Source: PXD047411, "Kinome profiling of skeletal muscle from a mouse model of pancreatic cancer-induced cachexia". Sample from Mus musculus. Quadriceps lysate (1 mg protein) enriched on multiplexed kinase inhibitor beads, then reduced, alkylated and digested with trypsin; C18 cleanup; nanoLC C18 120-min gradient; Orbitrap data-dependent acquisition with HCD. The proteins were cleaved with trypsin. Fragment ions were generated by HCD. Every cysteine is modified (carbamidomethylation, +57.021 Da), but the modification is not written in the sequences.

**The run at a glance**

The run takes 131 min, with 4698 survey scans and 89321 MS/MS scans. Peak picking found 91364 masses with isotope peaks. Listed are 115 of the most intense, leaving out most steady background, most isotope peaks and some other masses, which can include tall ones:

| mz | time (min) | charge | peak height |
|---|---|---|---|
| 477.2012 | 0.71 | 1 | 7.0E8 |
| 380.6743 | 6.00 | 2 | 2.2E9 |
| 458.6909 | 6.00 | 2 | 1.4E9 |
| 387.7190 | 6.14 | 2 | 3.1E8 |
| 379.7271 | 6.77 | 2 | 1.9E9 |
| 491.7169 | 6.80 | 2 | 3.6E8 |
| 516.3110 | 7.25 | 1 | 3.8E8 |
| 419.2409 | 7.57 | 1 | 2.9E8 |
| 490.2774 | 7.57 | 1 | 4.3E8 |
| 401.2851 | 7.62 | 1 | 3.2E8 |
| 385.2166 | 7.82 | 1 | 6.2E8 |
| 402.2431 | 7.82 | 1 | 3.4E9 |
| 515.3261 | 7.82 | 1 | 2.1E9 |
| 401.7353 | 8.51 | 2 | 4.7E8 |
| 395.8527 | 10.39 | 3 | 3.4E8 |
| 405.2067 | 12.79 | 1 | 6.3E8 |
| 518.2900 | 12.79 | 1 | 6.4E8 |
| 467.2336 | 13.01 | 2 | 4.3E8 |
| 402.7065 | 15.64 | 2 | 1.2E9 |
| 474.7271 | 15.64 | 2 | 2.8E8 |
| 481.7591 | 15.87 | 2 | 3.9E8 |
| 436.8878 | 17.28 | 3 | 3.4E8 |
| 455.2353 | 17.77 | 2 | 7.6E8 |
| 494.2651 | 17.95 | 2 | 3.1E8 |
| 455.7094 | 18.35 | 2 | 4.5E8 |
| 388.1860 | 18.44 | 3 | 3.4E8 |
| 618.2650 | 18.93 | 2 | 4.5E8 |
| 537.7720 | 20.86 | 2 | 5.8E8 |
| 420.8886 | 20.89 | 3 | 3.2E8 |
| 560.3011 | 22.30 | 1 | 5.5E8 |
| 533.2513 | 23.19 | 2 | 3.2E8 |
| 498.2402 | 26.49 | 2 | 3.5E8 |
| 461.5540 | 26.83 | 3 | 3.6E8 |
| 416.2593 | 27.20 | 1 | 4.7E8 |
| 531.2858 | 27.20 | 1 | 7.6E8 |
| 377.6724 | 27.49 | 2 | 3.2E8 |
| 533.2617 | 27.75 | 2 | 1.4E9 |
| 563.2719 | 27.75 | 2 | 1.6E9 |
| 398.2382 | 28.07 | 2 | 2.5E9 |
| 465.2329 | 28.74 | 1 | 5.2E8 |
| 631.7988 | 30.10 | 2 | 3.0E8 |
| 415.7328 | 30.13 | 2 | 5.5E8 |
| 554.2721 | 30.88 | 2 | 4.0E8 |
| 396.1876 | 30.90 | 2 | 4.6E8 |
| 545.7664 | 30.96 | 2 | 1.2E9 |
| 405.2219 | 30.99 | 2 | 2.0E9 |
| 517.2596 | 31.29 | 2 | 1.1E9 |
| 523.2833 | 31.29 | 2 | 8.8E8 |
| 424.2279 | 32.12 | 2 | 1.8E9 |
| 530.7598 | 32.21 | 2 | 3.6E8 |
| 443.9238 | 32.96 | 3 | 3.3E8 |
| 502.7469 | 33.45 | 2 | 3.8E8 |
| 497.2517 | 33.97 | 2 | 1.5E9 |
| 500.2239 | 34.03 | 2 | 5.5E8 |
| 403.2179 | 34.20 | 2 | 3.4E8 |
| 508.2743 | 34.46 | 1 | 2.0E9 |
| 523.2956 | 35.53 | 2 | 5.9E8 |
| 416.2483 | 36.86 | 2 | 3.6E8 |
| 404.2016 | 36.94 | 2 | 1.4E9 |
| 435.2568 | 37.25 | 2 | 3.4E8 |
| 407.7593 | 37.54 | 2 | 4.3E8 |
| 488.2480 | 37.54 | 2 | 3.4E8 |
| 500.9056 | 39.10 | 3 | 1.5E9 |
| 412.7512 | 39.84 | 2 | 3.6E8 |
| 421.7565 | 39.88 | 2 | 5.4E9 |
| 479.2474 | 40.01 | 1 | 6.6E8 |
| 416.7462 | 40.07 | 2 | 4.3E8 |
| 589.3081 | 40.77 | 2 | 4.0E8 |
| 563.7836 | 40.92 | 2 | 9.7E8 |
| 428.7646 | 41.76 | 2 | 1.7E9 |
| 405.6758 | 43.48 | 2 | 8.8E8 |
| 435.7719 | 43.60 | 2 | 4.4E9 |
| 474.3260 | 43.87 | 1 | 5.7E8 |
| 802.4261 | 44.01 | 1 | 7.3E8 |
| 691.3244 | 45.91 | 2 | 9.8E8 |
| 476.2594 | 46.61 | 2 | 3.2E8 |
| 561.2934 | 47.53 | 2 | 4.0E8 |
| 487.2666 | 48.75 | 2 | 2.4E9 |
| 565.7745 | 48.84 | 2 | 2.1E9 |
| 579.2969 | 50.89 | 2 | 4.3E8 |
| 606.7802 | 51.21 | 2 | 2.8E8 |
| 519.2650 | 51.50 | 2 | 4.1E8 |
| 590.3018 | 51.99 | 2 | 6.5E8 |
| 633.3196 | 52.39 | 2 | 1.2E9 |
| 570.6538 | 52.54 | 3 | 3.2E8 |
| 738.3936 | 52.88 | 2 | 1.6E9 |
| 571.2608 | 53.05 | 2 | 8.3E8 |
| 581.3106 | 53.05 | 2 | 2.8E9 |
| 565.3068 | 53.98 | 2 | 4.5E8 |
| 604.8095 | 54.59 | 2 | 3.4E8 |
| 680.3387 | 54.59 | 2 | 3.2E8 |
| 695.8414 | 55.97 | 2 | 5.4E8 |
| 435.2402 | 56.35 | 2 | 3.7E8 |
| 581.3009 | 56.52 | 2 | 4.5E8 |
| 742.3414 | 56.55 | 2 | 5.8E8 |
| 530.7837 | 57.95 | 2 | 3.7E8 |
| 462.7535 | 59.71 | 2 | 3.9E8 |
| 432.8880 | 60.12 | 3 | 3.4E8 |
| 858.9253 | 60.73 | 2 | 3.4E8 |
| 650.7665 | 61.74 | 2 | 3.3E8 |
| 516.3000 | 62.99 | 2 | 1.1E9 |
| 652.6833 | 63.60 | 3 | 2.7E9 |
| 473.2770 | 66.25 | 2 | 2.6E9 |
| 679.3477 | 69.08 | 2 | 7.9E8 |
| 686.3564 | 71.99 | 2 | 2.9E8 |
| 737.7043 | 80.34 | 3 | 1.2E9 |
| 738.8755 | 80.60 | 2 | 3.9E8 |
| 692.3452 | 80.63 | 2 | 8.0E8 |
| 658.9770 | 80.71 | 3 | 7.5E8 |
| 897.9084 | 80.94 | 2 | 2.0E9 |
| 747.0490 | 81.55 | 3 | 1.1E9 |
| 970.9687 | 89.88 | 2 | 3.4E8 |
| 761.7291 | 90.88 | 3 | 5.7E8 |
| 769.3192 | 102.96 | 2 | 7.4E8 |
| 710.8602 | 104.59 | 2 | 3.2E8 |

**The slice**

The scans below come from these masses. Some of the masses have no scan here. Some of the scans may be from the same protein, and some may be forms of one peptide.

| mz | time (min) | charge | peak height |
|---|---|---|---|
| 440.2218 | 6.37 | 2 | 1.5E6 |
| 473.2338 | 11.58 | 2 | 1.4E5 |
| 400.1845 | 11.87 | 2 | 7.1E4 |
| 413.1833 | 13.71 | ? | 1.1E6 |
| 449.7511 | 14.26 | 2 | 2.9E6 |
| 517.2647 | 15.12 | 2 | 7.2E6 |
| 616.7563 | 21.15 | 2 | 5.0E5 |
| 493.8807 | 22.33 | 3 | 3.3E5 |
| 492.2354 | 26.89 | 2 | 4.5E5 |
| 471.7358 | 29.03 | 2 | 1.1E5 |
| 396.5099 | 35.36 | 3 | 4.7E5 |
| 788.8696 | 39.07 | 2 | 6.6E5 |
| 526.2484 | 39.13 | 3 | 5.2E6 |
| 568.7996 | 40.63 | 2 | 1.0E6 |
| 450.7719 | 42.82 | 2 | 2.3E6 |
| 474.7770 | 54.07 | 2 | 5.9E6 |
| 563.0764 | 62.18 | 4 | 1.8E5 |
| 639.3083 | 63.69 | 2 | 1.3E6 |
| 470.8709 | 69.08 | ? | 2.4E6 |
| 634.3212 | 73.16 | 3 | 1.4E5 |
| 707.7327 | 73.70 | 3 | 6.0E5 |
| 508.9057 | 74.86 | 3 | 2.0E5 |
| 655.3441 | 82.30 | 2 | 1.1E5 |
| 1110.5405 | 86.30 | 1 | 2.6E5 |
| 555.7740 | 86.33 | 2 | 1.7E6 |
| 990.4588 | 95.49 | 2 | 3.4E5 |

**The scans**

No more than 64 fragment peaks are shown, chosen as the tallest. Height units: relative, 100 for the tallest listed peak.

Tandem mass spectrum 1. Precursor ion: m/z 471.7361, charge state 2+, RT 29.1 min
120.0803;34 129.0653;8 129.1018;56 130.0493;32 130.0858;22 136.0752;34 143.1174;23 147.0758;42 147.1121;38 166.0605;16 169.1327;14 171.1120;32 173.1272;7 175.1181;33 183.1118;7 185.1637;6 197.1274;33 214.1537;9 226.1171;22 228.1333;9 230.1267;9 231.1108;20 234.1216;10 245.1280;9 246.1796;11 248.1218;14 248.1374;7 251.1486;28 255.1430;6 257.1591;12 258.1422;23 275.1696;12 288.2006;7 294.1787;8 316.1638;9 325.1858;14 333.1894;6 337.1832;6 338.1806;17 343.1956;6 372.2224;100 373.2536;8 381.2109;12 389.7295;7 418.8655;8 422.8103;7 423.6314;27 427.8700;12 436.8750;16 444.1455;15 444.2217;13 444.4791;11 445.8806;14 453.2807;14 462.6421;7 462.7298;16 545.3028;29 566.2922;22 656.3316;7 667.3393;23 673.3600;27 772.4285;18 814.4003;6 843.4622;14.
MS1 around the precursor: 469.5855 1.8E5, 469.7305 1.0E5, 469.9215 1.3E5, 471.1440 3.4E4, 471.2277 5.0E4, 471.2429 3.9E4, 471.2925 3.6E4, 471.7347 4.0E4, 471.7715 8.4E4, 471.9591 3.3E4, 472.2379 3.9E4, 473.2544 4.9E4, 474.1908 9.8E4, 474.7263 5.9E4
Fragment ions: [(147.1121, "y1"), (294.1787, "y2"), (381.2109, "y3"), (255.1430, "y4^2"), (566.2922, "y5"), (667.3393, "y6"), (814.4003, "y7"), (129.1018, "y1-H2O"), (130.0858, "y1-NH3"), (248.1374, "a2"), (462.7298, "precursor-H2O^2"), (120.0803, "Imm-F")]
Best match: QFTGQSFK - very high
Source protein: Titin (Ttn, A2ASS6)

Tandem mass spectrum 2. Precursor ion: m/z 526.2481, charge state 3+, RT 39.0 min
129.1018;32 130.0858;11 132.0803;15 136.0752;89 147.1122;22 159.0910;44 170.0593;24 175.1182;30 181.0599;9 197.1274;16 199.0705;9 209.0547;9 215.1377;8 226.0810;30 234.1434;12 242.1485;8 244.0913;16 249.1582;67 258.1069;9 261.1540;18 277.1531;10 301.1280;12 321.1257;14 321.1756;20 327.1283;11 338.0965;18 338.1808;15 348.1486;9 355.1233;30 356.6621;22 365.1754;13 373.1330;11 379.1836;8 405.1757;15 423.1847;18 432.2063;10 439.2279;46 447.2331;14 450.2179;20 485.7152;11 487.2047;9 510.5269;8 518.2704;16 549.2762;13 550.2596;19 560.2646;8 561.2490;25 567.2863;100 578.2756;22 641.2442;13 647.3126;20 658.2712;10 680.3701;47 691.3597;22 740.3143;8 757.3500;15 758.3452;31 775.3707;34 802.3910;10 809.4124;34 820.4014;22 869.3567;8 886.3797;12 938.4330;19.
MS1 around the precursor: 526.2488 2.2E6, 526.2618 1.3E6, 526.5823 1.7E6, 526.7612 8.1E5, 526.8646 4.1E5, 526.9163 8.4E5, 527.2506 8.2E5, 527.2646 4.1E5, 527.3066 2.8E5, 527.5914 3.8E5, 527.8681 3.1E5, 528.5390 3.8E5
Fragment ions: [(147.1122, "y1"), (234.1434, "y2"), (321.1756, "y3"), (450.2179, "y4"), (578.2756, "y5"), (691.3597, "y6"), (820.4014, "y7"), (487.2047, "b3"), (301.1280, "b4^2"), (658.2712, "b5"), (886.3797, "b7"), (129.1018, "y1-H2O"), (130.0858, "y1-NH3"), (432.2063, "y4-H2O"), (560.2646, "y5-H2O"), (561.2490, "y5-NH3"), (802.3910, "y7-H2O"), (641.2442, "b5-NH3"), (321.1257, "b5-NH3^2"), (740.3143, "b6-NH3"), (869.3567, "b7-NH3"), (136.0752, "Imm-Y"), (159.0910, "Imm-W")]
Best match: WYHNGVELQESSK - very high
Source protein: Titin (Ttn, A2ASS6)
Likely also present: LYQEAWNK (2+, m/z 526.26): y2 261.1540, b2 277.1531, y3 447.2331, y4 518.2704, y5 647.3126, y6 775.3707, y7 938.4330

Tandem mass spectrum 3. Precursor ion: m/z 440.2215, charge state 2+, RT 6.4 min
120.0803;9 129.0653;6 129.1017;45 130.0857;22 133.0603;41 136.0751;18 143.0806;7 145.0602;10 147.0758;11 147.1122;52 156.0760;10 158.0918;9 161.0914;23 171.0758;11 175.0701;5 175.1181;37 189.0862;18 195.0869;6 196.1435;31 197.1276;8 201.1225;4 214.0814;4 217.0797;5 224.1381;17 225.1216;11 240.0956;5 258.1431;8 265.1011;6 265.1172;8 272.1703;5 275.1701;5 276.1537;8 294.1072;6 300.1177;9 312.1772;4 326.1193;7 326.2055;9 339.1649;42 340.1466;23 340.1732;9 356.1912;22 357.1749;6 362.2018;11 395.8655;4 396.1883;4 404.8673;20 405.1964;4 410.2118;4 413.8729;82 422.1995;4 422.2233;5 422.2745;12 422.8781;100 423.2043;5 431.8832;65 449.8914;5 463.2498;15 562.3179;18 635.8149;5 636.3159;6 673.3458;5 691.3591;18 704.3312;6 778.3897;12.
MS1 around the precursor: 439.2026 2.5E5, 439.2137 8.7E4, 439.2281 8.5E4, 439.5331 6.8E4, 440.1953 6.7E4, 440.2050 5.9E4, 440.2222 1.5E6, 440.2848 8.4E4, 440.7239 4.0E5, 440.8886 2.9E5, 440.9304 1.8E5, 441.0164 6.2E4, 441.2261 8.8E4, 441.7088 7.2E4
Fragment ions: [(147.1122, "y1"), (275.1701, "y2"), (362.2018, "y3"), (463.2498, "y4"), (562.3179, "y5"), (691.3591, "y6"), (778.3897, "y7"), (189.0862, "b2"), (129.1017, "y1-H2O"), (130.0857, "y1-NH3"), (258.1431, "y2-NH3"), (673.3458, "y6-H2O"), (171.0758, "b2-H2O"), (300.1177, "b3-H2O"), (161.0914, "a2")]
Best match: TSEVTSQK - very high
Source protein: Titin (Ttn, A2ASS6) (or a close relative)

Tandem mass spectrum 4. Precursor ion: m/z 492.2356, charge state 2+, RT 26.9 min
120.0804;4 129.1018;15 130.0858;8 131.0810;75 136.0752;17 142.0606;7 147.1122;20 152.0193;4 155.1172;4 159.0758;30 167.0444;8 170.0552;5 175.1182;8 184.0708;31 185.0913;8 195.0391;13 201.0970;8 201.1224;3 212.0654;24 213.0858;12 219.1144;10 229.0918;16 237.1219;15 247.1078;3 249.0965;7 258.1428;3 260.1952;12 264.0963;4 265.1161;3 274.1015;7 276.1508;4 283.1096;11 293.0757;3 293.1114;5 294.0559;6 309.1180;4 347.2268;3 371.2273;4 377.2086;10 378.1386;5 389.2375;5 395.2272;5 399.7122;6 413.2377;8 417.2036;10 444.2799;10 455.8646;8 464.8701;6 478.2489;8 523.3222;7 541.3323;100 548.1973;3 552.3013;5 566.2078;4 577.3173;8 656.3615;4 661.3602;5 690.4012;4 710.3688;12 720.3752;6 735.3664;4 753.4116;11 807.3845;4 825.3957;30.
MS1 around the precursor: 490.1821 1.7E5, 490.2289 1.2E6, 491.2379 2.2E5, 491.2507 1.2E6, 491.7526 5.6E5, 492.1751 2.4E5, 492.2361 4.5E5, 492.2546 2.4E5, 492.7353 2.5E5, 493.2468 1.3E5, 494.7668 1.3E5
Fragment ions: [(147.1122, "y1"), (260.1952, "y2"), (389.2375, "y3"), (552.3013, "y4"), (710.3688, "y6"), (825.3957, "y7"), (159.0758, "b2"), (274.1015, "b3"), (129.1018, "y1-H2O"), (130.0858, "y1-NH3"), (371.2273, "y3-H2O"), (807.3845, "y7-H2O"), (131.0810, "a2"), (136.0752, "Imm-Y")]
Best match: SADGTYELK - very high
Source protein: Titin (Ttn, A2ASS6)

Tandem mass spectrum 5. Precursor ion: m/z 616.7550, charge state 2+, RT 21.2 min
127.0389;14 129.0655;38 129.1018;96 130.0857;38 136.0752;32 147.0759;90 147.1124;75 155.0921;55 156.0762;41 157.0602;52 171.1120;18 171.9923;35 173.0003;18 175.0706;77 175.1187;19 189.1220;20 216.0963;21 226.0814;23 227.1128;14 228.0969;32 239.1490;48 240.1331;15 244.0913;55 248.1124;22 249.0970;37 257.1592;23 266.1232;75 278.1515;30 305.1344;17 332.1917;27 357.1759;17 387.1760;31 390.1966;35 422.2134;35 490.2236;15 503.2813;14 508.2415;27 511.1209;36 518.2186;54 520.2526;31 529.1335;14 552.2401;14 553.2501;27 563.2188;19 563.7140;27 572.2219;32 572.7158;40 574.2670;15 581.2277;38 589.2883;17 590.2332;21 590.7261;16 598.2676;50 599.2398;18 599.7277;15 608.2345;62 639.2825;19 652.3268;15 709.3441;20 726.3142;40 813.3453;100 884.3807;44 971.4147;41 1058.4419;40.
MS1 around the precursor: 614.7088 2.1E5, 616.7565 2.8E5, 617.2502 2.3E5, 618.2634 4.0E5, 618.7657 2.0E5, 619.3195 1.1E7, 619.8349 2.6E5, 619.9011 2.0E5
Fragment ions: [(147.1124, "y1"), (278.1515, "y2"), (508.2415, "y4"), (639.2825, "y5"), (726.3142, "y6"), (813.3453, "y7"), (884.3807, "y8"), (971.4147, "y9"), (1058.4419, "y10"), (175.0706, "b2"), (129.1018, "y1-H2O"), (130.0857, "y1-NH3"), (157.0602, "b2-H2O"), (244.0913, "b3-H2O"), (147.0759, "a2")]
Best match: SSSSASSMTEMK - very high
Source protein: Titin (Ttn, A2ASS6)

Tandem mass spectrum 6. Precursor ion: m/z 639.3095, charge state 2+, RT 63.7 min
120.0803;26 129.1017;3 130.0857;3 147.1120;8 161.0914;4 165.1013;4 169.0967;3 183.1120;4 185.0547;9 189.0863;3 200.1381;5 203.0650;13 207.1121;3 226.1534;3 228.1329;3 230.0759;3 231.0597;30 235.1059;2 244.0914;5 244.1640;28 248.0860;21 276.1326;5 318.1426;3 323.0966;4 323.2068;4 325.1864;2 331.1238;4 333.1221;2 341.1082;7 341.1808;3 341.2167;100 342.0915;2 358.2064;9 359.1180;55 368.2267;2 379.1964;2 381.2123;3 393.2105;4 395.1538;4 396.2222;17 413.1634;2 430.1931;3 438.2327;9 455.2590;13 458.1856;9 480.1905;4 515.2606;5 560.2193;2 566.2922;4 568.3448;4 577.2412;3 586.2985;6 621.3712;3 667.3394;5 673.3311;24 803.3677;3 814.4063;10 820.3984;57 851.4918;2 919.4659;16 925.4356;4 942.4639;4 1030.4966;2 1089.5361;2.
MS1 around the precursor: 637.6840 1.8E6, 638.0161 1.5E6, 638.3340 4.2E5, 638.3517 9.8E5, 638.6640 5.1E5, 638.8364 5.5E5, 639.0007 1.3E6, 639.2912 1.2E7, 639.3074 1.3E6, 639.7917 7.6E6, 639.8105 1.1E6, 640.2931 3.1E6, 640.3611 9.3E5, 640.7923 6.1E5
Relative to scan 1, this peptide measures about 335.15 Da heavier. The peaks in common include scan 1's y1, y3, y5, y6 and y7.
Fragment ions: [(147.1120, "y1"), (381.2123, "y3"), (566.2922, "y5"), (667.3394, "y6"), (814.4063, "y7"), (942.4639, "y8"), (1089.5361, "y9"), (189.0863, "b2"), (129.1017, "y1-H2O"), (130.0857, "y1-NH3"), (925.4356, "y8-NH3"), (318.1426, "b3-H2O"), (161.0914, "a2"), (120.0803, "Imm-F")]
Best match: TSFQFTGQSFK - high
Source protein: Titin (Ttn, A2ASS6)
Likely also present: DDQVFSMNPPK (2+, m/z 639.29): b2 231.0597, y2 244.1640, y3 341.2167, b3 359.1180, y4 455.2590, b4 458.1856, y5 586.2985, y6 673.3311, y7 820.3984, y8 919.4659

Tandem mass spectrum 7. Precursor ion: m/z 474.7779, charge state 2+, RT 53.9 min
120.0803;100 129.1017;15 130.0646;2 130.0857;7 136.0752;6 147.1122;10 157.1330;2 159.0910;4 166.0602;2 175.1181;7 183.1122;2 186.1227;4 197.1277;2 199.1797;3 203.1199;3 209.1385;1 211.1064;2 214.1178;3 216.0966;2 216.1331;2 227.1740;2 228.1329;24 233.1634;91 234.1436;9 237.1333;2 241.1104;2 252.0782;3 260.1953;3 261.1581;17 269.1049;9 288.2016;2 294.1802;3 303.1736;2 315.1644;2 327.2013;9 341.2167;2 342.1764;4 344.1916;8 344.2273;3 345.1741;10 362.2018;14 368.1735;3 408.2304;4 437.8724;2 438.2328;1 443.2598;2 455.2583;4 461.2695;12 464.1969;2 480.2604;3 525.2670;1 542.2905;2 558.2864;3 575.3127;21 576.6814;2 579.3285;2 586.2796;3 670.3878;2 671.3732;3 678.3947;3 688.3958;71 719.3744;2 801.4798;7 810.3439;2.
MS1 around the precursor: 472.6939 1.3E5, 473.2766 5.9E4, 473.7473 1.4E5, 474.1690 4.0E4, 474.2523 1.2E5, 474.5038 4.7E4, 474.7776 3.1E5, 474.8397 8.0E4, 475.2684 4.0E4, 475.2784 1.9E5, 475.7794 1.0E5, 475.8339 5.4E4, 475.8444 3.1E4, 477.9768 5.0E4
Fragment ions: [(147.1122, "y1"), (234.1436, "y2"), (362.2018, "y3"), (461.2695, "y4"), (575.3127, "y5"), (688.3958, "y6"), (801.4798, "y7"), (261.1581, "b2"), (129.1017, "y1-H2O"), (130.0857, "y1-NH3"), (216.1331, "y2-H2O"), (344.1916, "y3-H2O"), (345.1741, "y3-NH3"), (443.2598, "y4-H2O"), (558.2864, "y5-NH3"), (670.3878, "y6-H2O"), (671.3732, "y6-NH3"), (233.1634, "a2"), (186.1227, "internal NV-CO"), (199.1797, "internal IL-CO"), (214.1178, "internal NV"), (216.0966, "internal QS"), (227.1740, "internal IL"), (228.1329, "internal LN"), (315.1644, "internal VQS"), (327.2013, "internal LNV"), (341.2167, "internal ILN"), (342.1764, "internal NVQ"), (455.2583, "internal LNVQ"), (120.0803, "Imm-F")]
Best match: FILNVQSK - very high
Source protein: Titin (Ttn, A2ASS6)

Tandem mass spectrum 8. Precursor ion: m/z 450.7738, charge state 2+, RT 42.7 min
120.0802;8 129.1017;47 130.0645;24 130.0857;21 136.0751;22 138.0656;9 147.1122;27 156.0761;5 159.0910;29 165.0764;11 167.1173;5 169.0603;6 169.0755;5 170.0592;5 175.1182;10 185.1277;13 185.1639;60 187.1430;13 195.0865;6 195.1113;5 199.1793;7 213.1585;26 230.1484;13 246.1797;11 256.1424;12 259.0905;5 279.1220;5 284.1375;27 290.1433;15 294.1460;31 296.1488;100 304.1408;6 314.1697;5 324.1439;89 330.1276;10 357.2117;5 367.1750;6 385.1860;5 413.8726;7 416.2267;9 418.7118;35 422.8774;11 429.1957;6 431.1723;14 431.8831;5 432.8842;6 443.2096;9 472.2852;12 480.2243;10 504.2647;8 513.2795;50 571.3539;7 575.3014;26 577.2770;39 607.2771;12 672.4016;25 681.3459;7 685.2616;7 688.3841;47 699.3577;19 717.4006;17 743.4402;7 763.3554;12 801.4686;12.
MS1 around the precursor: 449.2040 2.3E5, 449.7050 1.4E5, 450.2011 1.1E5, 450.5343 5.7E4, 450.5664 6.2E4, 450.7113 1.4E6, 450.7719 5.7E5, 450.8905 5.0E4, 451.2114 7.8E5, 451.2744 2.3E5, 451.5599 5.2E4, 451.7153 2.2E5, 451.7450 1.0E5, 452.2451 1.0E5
Fragment ions: [(147.1122, "y1"), (246.1797, "y2"), (504.2647, "y4"), (575.3014, "y5"), (688.3841, "y6"), (801.4686, "y7"), (213.1585, "b2"), (129.1017, "y1-H2O"), (130.0857, "y1-NH3"), (357.2117, "y3-H2O"), (185.1639, "a2"), (314.1697, "internal IAE"), (330.1276, "internal AEE"), (429.1957, "internal AEEV"), (443.2096, "internal IAEE")]
Best match: VLIAEEVK - very high
Source protein: Titin (Ttn, A2ASS6)

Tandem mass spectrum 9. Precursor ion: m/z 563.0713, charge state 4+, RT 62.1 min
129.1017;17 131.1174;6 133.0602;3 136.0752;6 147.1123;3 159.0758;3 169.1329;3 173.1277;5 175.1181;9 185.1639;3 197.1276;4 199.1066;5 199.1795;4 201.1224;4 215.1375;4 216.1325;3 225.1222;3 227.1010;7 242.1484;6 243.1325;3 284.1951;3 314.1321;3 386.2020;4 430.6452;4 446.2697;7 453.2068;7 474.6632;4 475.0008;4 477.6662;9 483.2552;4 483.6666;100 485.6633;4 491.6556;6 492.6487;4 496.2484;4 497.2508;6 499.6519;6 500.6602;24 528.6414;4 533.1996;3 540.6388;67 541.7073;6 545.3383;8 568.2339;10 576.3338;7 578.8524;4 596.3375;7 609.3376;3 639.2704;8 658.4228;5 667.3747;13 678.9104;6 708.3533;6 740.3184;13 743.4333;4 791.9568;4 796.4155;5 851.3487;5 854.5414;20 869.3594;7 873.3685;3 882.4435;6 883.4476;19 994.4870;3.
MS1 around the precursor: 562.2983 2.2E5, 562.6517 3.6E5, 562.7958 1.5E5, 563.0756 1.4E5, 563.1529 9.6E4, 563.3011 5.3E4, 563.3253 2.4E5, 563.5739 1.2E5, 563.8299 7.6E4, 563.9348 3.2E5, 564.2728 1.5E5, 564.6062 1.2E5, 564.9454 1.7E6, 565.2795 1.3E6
Fragment ions: [(175.1181, "y1"), (446.2697, "y4"), (545.3383, "y5"), (658.4228, "y6"), (854.5414, "y8"), (578.8524, "y11^2"), (678.9104, "y13^2"), (743.4333, "y14^2"), (791.9568, "y15^2"), (386.2020, "b3"), (483.2552, "b4"), (596.3375, "b5"), (667.3747, "b6")]
Best match: KQEPIAPESISSKPVIVTGLR - very high
Source protein: Titin (Ttn, A2ASS6)
Likely also present: DKYTTVLETADYDR (3+, m/z 563.94): y3 453.2068, y4 568.2339, y5 639.2704, b6 708.3533, y6 740.3184, y7 869.3594

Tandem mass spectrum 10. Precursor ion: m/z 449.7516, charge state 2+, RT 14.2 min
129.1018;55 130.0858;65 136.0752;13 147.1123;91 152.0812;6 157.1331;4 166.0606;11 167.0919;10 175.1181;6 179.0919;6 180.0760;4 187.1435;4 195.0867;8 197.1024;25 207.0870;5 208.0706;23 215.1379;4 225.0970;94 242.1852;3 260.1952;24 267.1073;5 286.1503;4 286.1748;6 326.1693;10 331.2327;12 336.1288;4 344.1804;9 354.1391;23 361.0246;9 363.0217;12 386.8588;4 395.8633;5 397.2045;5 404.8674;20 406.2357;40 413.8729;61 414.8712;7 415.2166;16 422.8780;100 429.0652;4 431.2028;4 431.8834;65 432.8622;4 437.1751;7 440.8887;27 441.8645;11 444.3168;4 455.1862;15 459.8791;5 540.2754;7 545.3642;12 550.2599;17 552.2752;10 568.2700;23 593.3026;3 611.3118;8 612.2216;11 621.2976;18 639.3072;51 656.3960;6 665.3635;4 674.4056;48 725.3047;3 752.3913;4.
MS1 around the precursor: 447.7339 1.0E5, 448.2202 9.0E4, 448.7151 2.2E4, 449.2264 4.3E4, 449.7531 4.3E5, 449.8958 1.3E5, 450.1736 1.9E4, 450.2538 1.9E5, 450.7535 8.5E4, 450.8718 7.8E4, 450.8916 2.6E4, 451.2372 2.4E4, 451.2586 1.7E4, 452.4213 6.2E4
Fragment ions: [(147.1123, "y1"), (260.1952, "y2"), (331.2327, "y3"), (444.3168, "y4"), (545.3642, "y5"), (674.4056, "y6"), (406.2357, "y7^2"), (225.0970, "b2"), (354.1391, "b3"), (455.1862, "b4"), (568.2700, "b5"), (639.3072, "b6"), (752.3913, "b7"), (129.1018, "y1-H2O"), (130.0858, "y1-NH3"), (242.1852, "y2-H2O"), (656.3960, "y6-H2O"), (207.0870, "b2-H2O"), (336.1288, "b3-H2O"), (437.1751, "b4-H2O"), (550.2599, "b5-H2O"), (621.2976, "b6-H2O"), (197.1024, "a2"), (540.2754, "a5"), (611.3118, "a6"), (187.1435, "internal TL-CO"), (215.1379, "internal TL"), (267.1073, "internal HE"), (286.1748, "internal TLA"), (326.1693, "internal ETL-H2O"), (344.1804, "internal ETL"), (415.2166, "internal ETLA")]
Best match: SHETLAIK - very high
Source protein: Titin (Ttn, A2ASS6)

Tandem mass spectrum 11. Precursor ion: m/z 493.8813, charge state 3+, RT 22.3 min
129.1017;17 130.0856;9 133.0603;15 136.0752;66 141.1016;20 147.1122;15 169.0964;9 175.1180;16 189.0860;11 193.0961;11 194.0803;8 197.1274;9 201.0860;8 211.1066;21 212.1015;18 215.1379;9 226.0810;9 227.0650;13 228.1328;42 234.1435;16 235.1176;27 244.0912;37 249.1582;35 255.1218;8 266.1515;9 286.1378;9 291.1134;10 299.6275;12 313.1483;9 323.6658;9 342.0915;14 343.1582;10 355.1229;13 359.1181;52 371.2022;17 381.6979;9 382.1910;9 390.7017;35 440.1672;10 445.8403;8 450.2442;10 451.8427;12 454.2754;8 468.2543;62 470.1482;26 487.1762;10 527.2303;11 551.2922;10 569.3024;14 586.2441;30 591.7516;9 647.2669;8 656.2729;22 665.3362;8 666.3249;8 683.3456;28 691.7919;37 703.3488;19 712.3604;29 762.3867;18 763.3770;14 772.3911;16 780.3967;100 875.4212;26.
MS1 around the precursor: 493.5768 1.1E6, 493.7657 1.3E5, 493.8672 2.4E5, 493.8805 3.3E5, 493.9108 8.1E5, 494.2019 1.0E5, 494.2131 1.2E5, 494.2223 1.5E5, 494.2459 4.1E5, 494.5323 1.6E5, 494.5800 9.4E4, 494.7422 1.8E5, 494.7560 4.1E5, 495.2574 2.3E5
Fragment ions: [(175.1180, "y1"), (266.1515, "y4^2"), (323.6658, "y5^2"), (527.2303, "y8^2"), (591.7516, "y9^2"), (656.2729, "y10^2"), (691.7919, "y11^2"), (169.0964, "b2"), (647.2669, "y10-H2O^2"), (141.1016, "a2"), (136.0752, "Imm-Y")]
Best match: PAEEYEDDAERR - high
Source protein: Titin (Ttn, A2ASS6)

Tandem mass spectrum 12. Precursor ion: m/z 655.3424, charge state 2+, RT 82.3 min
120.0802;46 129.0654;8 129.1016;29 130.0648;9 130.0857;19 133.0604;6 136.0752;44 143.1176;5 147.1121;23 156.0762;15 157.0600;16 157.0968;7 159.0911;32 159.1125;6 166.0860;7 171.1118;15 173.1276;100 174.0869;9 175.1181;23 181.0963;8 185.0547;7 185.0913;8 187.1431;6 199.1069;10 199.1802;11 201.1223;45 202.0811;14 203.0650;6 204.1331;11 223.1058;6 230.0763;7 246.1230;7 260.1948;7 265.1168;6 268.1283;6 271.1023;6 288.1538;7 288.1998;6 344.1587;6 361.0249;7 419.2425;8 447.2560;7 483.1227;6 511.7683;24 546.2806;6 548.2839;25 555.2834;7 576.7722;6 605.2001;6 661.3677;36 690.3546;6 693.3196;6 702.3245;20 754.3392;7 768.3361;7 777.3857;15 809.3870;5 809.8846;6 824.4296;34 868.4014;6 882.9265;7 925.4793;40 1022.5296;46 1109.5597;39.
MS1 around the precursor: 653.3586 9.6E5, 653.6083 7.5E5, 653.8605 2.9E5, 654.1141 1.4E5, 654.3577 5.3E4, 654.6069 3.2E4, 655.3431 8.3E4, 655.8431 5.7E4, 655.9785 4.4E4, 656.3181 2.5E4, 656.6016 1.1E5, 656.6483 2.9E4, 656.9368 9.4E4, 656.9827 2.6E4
Fragment ions: [(175.1181, "y1"), (419.2425, "y3"), (548.2839, "y4"), (661.3677, "y5"), (824.4296, "y6"), (925.4793, "y7"), (1022.5296, "y8"), (511.7683, "y8^2"), (1109.5597, "y9"), (555.2834, "y9^2"), (201.1223, "b2"), (288.1538, "b3"), (546.2806, "y9-H2O^2"), (173.1276, "a2"), (157.0968, "internal SP-CO"), (171.1118, "internal PT-CO"), (181.0963, "internal PT-H2O"), (185.0913, "internal SP"), (199.1069, "internal PT"), (265.1168, "internal TY"), (136.0752, "Imm-Y")]
Best match: SLSPTYIELMR - very high
Source protein: Titin (Ttn, A2ASS6)

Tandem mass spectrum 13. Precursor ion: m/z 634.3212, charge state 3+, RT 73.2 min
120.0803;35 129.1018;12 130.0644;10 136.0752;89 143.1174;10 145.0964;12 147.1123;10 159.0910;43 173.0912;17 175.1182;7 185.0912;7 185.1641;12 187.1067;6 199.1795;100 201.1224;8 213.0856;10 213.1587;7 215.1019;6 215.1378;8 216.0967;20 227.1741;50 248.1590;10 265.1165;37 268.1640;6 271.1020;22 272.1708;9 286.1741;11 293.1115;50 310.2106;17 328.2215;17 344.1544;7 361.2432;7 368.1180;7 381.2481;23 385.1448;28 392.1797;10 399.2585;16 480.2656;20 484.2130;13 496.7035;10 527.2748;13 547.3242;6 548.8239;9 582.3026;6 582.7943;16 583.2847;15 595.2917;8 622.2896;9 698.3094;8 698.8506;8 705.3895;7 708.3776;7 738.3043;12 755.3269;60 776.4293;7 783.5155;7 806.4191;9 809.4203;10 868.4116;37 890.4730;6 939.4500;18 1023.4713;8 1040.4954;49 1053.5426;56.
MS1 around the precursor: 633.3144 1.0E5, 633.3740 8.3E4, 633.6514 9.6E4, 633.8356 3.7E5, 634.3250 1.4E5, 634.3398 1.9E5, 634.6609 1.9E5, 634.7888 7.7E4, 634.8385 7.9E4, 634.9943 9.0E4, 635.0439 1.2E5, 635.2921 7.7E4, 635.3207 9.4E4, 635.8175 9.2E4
Fragment ions: [(175.1182, "y1"), (272.1708, "y2"), (480.2656, "y4"), (595.2917, "y5"), (708.3776, "y6"), (809.4203, "y7"), (1053.5426, "y9"), (527.2748, "y9^2"), (698.8506, "y12^2"), (293.1115, "b2"), (392.1797, "b3"), (582.3026, "y10-H2O^2"), (582.7943, "y10-NH3^2"), (265.1165, "a2"), (344.1544, "internal SQQ"), (120.0803, "Imm-F"), (136.0752, "Imm-Y")]
Best match: YEVLSQQPFTLDHAPR - very high
Source protein: Titin (Ttn, A2ASS6)

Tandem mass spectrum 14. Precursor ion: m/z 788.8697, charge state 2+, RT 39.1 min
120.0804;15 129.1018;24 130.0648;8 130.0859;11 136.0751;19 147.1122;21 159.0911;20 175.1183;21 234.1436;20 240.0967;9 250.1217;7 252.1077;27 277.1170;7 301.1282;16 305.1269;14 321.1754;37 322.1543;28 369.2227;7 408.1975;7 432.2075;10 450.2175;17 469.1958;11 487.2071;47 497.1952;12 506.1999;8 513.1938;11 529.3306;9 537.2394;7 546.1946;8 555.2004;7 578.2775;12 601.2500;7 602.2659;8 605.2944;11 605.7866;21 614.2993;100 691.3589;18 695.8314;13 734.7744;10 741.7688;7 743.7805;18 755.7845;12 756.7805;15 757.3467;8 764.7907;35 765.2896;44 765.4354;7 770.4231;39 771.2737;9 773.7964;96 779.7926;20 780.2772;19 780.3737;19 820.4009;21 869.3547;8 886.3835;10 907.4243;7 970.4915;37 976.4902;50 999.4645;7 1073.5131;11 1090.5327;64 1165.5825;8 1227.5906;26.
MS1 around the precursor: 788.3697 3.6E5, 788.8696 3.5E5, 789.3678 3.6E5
Same neutral mass as scan 2, in a different charge state and at about the same time. Recurring here: that scan's b7, y1, y2, y3, y4, y5, y6 and y7.
Fragment ions: [(147.1122, "y1"), (234.1436, "y2"), (321.1754, "y3"), (450.2175, "y4"), (578.2775, "y5"), (691.3589, "y6"), (820.4009, "y7"), (976.4902, "y9"), (1090.5327, "y10"), (1227.5906, "y11"), (614.2993, "y11^2"), (695.8314, "y12^2"), (487.2071, "b3"), (601.2500, "b4"), (886.3835, "b7"), (999.4645, "b8"), (129.1018, "y1-H2O"), (130.0859, "y1-NH3"), (432.2075, "y4-H2O"), (1073.5131, "y10-NH3"), (605.2944, "y11-H2O^2"), (605.7866, "y11-NH3^2"), (469.1958, "b3-H2O"), (869.3547, "b7-NH3"), (322.1543, "a2"), (252.1077, "internal HN"), (301.1282, "internal YH"), (408.1975, "internal HNGV"), (136.0751, "Imm-Y"), (159.0911, "Imm-W")]
Best match: WYHNGVELQESSK - very high
Source protein: Titin (Ttn, A2ASS6)

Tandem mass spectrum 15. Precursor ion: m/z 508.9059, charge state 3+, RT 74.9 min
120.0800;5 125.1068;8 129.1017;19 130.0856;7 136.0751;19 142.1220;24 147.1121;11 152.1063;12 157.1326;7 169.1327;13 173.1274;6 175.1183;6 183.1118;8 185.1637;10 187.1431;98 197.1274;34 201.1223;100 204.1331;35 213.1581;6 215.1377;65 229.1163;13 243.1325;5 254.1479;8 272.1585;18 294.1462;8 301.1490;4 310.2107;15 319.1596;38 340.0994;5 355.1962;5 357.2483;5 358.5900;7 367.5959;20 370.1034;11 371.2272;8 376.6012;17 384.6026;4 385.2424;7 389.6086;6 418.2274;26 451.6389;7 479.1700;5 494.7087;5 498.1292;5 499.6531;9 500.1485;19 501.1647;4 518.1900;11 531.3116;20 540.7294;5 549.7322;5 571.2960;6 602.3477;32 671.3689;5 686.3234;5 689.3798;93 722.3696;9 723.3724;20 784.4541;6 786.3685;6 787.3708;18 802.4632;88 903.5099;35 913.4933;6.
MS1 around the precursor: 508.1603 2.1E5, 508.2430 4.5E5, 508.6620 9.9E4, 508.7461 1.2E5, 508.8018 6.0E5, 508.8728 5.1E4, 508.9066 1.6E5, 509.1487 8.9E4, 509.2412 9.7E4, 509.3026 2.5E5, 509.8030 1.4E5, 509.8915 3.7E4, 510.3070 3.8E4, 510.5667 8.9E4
Fragment ions: [(147.1121, "y1"), (204.1331, "y2"), (549.7322, "y10^2"), (243.1325, "b2"), (129.1017, "y1-H2O"), (130.0856, "y1-NH3"), (540.7294, "y10-H2O^2"), (215.1377, "a2")]
Best match: IEALPSDISIDEGK with a calcium ion in place of two protons (+37.947 Da) (unlocalised) - very low
Source protein: Titin (Ttn, A2ASS6), if the peptide is right

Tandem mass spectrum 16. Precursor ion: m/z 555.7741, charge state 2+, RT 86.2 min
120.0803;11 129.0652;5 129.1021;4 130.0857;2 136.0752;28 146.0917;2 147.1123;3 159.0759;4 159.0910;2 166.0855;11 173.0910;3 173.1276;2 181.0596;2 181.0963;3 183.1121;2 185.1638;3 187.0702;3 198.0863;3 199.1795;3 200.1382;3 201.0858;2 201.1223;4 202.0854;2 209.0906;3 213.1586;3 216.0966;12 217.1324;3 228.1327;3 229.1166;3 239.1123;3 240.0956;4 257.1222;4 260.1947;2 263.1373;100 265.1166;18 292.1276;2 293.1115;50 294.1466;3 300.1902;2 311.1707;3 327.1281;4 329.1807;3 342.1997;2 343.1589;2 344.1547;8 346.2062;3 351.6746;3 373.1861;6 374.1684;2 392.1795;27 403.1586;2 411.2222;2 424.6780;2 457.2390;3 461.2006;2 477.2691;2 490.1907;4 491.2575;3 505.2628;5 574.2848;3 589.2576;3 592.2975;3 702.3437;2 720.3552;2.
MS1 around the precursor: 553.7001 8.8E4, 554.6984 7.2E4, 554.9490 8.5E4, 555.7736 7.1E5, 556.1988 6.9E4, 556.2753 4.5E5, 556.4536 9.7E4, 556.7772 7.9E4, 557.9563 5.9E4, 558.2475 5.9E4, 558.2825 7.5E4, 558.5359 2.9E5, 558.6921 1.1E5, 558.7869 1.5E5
Against scan 13, the neutral mass is about 790.41 Da lighter. Shared peaks include that scan's b2 and b3. Shifted by that mass: scan 13's y9 to 263.1373 (y2 here).
Fragment ions: [(166.0855, "y1"), (263.1373, "y2"), (293.1115, "b2"), (392.1795, "b3"), (505.2628, "b4"), (592.2975, "b5"), (720.3552, "b6"), (373.1861, "y3-H2O"), (589.2576, "y5-NH3"), (374.1684, "b3-H2O"), (574.2848, "b5-H2O"), (702.3437, "b6-H2O"), (265.1166, "a2"), (477.2691, "a4"), (173.1276, "internal LS-CO"), (183.1121, "internal LS-H2O"), (185.1638, "internal VL-CO"), (198.0863, "internal SQ-H2O"), (201.1223, "internal LS"), (213.1586, "internal VL"), (216.0966, "internal SQ"), (229.1166, "internal EV"), (257.1222, "internal QQ"), (300.1902, "internal VLS"), (311.1707, "internal LSQ-H2O"), (329.1807, "internal LSQ"), (342.1997, "internal EVL"), (344.1547, "internal SQQ"), (457.2390, "internal LSQQ"), (120.0803, "Imm-F"), (136.0752, "Imm-Y")]
Best match: YEVLSQQPF - very high
Source protein: Titin (Ttn, A2ASS6)

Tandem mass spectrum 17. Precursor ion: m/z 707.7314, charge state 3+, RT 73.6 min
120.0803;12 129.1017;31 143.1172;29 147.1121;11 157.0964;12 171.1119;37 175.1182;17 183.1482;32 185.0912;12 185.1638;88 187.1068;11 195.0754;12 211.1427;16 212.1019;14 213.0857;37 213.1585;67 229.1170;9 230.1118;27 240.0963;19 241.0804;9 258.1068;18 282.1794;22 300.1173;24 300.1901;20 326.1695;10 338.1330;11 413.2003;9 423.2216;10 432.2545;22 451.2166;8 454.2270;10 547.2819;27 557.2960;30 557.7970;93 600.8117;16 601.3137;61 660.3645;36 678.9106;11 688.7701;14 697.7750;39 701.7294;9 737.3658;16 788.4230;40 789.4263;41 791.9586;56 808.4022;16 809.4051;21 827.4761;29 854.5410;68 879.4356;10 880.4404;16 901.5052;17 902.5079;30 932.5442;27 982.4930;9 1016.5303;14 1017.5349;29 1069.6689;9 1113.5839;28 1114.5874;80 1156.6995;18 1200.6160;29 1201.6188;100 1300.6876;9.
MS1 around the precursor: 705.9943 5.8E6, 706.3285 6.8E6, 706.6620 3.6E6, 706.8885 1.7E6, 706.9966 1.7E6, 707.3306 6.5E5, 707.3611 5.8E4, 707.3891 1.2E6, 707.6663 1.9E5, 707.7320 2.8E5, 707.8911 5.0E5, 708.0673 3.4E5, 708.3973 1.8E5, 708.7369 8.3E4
Compared with scan 9, this peptide measures about 128.08 Da lighter. The peaks in common include scan 9's y1, y8, y13^2 and y15^2.
Fragment ions: [(175.1182, "y1"), (854.5410, "y8"), (1069.6689, "y10"), (1156.6995, "y11"), (678.9106, "y13^2"), (791.9586, "y15^2"), (827.4761, "y16^2"), (932.5442, "y18^2"), (258.1068, "b2"), (240.0963, "b2-H2O"), (241.0804, "b2-NH3"), (338.1330, "b3-NH3"), (451.2166, "b4-NH3"), (230.1118, "a2"), (701.7294, "precursor-H2O^3")]
Best match: QEPIAPESISSKPVIVTGLR - high
Source protein: Titin (Ttn, A2ASS6)
Likely also present: IVSPDLQLDASVR (2+, m/z 706.89): b2 213.1585, b3 300.1901, y4 432.2545, y5 547.2819, y6 660.3645, y7 788.4230, y8 901.5052, y9 1016.5303, y10 1113.5839, y11 1200.6160

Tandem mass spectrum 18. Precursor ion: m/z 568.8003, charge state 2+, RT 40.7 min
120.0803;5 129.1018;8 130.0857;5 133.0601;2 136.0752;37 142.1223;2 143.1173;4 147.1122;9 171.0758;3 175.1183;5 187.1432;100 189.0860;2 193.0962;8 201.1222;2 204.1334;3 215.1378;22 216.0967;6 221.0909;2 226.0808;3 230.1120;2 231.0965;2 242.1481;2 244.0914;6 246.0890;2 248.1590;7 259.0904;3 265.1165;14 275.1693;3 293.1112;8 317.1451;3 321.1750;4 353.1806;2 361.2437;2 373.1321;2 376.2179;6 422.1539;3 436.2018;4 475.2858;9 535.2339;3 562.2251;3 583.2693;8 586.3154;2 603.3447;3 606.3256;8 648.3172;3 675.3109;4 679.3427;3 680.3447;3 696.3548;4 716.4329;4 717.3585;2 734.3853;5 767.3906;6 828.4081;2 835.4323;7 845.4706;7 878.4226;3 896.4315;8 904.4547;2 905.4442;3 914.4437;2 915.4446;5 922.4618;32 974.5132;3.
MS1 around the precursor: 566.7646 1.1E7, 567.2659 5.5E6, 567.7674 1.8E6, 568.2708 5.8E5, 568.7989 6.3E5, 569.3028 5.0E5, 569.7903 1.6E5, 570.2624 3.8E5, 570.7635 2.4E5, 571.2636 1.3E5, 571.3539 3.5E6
Fragment ions: [(147.1122, "y1"), (248.1590, "y2"), (361.2437, "y3"), (475.2858, "y4"), (606.3256, "y5"), (734.3853, "y6"), (835.4323, "y7"), (922.4618, "y8"), (215.1378, "b2"), (129.1018, "y1-H2O"), (130.0857, "y1-NH3"), (717.3585, "y6-NH3"), (904.4547, "y8-H2O"), (905.4442, "y8-NH3"), (187.1432, "a2"), (171.0758, "internal ST-H2O"), (189.0860, "internal ST"), (201.1222, "internal LS"), (230.1120, "internal TQ"), (246.0890, "internal MN"), (317.1451, "internal STQ")]
Best match: TLSTQMNITK - very high
Source protein: Titin (Ttn, A2ASS6)

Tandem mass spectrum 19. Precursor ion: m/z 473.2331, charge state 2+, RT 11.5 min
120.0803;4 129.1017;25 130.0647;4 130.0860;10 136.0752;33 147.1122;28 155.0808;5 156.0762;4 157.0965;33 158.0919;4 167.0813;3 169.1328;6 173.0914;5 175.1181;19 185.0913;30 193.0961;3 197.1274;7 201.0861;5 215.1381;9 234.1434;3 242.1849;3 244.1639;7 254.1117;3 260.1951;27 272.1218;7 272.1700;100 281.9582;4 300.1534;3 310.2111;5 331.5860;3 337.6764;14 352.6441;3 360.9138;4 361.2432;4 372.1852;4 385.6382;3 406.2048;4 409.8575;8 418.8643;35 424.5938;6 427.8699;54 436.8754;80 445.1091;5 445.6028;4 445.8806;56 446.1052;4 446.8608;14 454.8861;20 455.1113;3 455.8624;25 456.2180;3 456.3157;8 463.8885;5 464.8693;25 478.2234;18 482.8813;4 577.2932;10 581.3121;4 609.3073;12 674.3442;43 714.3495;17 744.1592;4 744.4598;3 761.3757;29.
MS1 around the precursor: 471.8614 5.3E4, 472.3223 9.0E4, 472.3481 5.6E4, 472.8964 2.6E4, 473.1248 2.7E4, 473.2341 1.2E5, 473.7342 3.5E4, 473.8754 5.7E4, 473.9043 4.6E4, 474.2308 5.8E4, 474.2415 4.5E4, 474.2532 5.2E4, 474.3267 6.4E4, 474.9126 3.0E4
Fragment ions: [(175.1181, "y1"), (478.2234, "y4"), (577.2932, "y5"), (674.3442, "y6"), (337.6764, "y6^2"), (761.3757, "y7"), (185.0913, "b2"), (272.1218, "b3"), (158.0919, "y1-NH3"), (372.1852, "y7-H2O^2"), (167.0813, "b2-H2O"), (254.1117, "b3-H2O"), (157.0965, "a2")]
Best match: SPSPVSSER - very high
Source protein: Titin (Ttn, A2ASS6)

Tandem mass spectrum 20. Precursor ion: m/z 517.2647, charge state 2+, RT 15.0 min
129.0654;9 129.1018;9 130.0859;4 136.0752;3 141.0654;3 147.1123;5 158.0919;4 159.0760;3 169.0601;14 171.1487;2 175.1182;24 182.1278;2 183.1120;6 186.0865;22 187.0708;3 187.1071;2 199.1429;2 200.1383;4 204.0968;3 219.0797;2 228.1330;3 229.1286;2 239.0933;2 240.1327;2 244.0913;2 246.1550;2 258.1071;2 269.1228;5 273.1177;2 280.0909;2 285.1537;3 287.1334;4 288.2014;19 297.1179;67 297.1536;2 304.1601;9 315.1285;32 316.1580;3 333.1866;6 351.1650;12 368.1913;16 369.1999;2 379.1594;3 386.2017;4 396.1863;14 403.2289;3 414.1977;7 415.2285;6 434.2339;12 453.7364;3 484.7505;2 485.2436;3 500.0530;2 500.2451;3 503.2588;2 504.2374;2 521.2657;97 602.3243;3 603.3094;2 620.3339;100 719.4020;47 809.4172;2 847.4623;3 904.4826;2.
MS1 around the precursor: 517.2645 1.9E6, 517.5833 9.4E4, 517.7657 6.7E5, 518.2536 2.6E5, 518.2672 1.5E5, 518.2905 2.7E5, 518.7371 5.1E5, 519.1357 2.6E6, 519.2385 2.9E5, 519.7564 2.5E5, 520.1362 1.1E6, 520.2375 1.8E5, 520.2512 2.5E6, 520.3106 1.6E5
Fragment ions: [(175.1182, "y1"), (246.1550, "y2"), (333.1866, "y3"), (434.2339, "y4"), (521.2657, "y5"), (620.3339, "y6"), (719.4020, "y7"), (847.4623, "y8"), (904.4826, "y9"), (187.0708, "b2"), (315.1285, "b3"), (414.1977, "b4"), (158.0919, "y1-NH3"), (229.1286, "y2-NH3"), (316.1580, "y3-NH3"), (503.2588, "y5-H2O"), (504.2374, "y5-NH3"), (602.3243, "y6-H2O"), (603.3094, "y6-NH3"), (415.2285, "y8-H2O^2"), (169.0601, "b2-H2O"), (297.1179, "b3-H2O"), (396.1863, "b4-H2O"), (159.0760, "a2"), (287.1334, "a3"), (386.2017, "a4"), (171.1487, "internal VV-CO"), (186.0865, "internal GQ"), (187.1071, "internal VS"), (199.1429, "internal VV"), (200.1383, "internal QV-CO"), (228.1330, "internal QV"), (285.1537, "internal GQV")]
Best match: EGQVVSTSAR - very high
Source protein: Titin (Ttn, A2ASS6)

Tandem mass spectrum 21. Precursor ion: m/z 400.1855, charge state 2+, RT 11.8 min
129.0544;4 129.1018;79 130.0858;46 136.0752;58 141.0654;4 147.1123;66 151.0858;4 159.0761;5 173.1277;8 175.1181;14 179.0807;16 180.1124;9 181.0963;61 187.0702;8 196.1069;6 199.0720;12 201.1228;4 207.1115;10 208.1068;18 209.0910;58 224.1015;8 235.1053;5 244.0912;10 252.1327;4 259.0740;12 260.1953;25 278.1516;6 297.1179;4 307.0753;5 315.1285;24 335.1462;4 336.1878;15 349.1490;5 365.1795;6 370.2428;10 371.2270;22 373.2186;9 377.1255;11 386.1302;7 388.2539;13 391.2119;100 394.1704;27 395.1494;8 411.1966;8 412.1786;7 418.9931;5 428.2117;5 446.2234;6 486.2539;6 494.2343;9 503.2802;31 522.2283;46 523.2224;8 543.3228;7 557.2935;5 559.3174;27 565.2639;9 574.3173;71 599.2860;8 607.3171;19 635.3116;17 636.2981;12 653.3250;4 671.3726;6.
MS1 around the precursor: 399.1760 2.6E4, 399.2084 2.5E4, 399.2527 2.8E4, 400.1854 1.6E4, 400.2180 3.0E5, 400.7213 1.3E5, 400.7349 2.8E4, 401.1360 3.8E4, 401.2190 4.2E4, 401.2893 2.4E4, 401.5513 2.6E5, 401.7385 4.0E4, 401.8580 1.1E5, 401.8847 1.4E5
Fragment ions: [(147.1123, "y1"), (278.1516, "y2"), (565.2639, "y5"), (636.2981, "y6"), (235.1053, "b2"), (129.1018, "y1-H2O"), (130.0858, "y1-NH3"), (207.1115, "a2"), (136.0752, "Imm-Y")]
Best match: YASAEMK - high
Source protein: Titin (Ttn, A2ASS6)

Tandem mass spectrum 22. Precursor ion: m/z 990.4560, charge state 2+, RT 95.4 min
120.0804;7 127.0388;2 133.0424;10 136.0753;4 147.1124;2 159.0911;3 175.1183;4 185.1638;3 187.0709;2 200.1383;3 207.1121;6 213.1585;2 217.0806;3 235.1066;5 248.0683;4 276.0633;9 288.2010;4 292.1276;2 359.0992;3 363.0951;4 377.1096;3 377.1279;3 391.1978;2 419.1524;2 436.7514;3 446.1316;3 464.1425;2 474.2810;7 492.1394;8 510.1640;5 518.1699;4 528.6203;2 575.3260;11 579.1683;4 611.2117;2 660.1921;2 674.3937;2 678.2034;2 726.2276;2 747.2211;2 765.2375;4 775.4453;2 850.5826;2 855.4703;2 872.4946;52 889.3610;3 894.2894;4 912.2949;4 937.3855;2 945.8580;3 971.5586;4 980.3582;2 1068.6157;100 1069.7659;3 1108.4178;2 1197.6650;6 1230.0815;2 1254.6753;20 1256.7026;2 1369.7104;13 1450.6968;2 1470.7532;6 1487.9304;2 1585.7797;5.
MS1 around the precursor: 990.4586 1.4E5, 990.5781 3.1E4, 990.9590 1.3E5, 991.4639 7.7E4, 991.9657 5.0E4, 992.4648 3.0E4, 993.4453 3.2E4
Fragment ions: [(175.1183, "y1"), (288.2010, "y2"), (474.2810, "y3"), (575.3260, "y4"), (674.3937, "y5"), (775.4453, "y6"), (872.4946, "y7"), (971.5586, "y8"), (1068.6157, "y9"), (1197.6650, "y10"), (1254.6753, "y11"), (1369.7104, "y12"), (1470.7532, "y13"), (1585.7797, "y14"), (235.1066, "b2"), (510.1640, "b4"), (611.2117, "b5"), (726.2276, "b6"), (912.2949, "b8"), (1108.4178, "b10"), (855.4703, "y7-NH3"), (377.1279, "b3-H2O"), (765.2375, "b7-H2O"), (894.2894, "b8-H2O"), (207.1121, "a2"), (187.0709, "internal GE"), (217.0806, "internal DT"), (248.0683, "internal SC"), (276.0633, "internal CD"), (359.0992, "internal CDT-H2O"), (363.0951, "internal SCD"), (377.1096, "internal CDT"), (464.1425, "internal SCDT"), (492.1394, "internal CDTD"), (120.0804, "Imm-F"), (133.0424, "Imm-C(cam)"), (159.0911, "Imm-W")]
Best match: FSCDTDGEPVPTVTWLR - very high
Source protein: Titin (Ttn, A2ASS6)

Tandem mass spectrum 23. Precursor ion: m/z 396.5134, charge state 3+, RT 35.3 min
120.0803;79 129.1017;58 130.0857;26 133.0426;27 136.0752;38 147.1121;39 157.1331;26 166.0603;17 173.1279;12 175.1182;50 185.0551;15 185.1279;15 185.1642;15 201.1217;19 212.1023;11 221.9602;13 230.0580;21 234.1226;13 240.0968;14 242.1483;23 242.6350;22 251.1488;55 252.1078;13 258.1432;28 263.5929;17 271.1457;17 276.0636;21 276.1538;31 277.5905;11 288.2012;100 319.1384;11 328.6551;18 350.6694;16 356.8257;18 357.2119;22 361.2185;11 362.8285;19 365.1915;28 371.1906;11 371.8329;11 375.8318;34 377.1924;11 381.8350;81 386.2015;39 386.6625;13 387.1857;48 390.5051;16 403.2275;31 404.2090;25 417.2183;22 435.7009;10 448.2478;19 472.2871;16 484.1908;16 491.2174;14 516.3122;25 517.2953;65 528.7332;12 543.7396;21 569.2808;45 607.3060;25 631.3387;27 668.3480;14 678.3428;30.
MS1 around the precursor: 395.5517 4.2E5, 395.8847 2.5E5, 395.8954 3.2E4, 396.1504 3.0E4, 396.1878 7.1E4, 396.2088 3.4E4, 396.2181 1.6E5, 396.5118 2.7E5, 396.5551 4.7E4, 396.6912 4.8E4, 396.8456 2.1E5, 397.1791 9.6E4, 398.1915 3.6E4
Fragment ions: [(175.1182, "y1"), (361.2185, "y3"), (448.2478, "y4"), (435.7009, "y8^2"), (543.7396, "y10^2"), (362.8285, "y10^3"), (491.2174, "y9-H2O^2"), (390.5051, "precursor-H2O^3")]
Best match: TSELEAASSVR, carrying a potassium ion in place of a proton (+37.956 Da) at an undetermined site - low
Source protein: Titin (Ttn, A2ASS6), if the peptide is right

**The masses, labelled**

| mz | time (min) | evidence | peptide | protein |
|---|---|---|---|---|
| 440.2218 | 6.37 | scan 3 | TSEVTSQK | Ttn (or a close relative) |
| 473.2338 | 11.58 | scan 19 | SPSPVSSER | Ttn |
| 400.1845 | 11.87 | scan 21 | YASAEMK | Ttn |
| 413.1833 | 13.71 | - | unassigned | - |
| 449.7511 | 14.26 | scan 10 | SHETLAIK | Ttn |
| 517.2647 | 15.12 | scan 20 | EGQVVSTSAR | Ttn |
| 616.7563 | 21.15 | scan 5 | SSSSASSMTEMK | Ttn |
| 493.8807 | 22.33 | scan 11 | PAEEYEDDAERR | Ttn |
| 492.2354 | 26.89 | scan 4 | SADGTYELK | Ttn |
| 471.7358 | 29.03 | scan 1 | QFTGQSFK | Ttn |
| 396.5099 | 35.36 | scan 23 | TSELEAASSVR, carrying a potassium ion in place of a proton (+37.956 Da) at an undetermined site (only a guess) | Ttn, if the peptide is right |
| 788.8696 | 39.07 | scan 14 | WYHNGVELQESSK | Ttn |
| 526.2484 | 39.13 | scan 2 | WYHNGVELQESSK | Ttn |
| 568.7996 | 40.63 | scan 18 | TLSTQMNITK | Ttn |
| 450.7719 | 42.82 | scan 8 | VLIAEEVK | Ttn |
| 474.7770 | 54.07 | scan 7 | FILNVQSK | Ttn |
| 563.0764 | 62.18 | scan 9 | KQEPIAPESISSKPVIVTGLR | Ttn |
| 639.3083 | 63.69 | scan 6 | TSFQFTGQSFK | Ttn |
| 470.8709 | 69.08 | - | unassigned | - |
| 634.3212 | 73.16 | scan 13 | YEVLSQQPFTLDHAPR | Ttn |
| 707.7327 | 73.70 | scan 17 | QEPIAPESISSKPVIVTGLR | Ttn |
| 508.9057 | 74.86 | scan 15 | IEALPSDISIDEGK, carrying a calcium ion in place of two protons (+37.947 Da) at an undetermined site (only a guess) | Ttn, if the peptide is right |
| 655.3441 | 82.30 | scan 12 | SLSPTYIELMR | Ttn |
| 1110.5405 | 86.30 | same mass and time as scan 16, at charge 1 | YEVLSQQPF | Ttn |
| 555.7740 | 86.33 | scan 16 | YEVLSQQPF | Ttn |
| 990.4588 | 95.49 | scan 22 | FSCDTDGEPVPTVTWLR | Ttn |

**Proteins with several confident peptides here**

- Scans 1, 2, 3, 4, 5, 6, 7, 8, 9, 10, 11, 12, 13, 14, 16, 17, 18, 19, 20, 21 and 22: 20 peptides of Titin (Ttn, A2ASS6). These scans cover residues 34063-34073, 34085-34096, 34107-34115, 34149-34164, 34182-34189, 34196-34208, 34320-34326, 34369-34395, 34558-34566, 34591-34601, 34628-34648, 34746-34753, 34778-34785, 34791-34798, 34832-34841 and 35057-35068 of its 35213 residues. 1 of the peptides could also come from a close relative. Scans 15 and 23 may belong here too.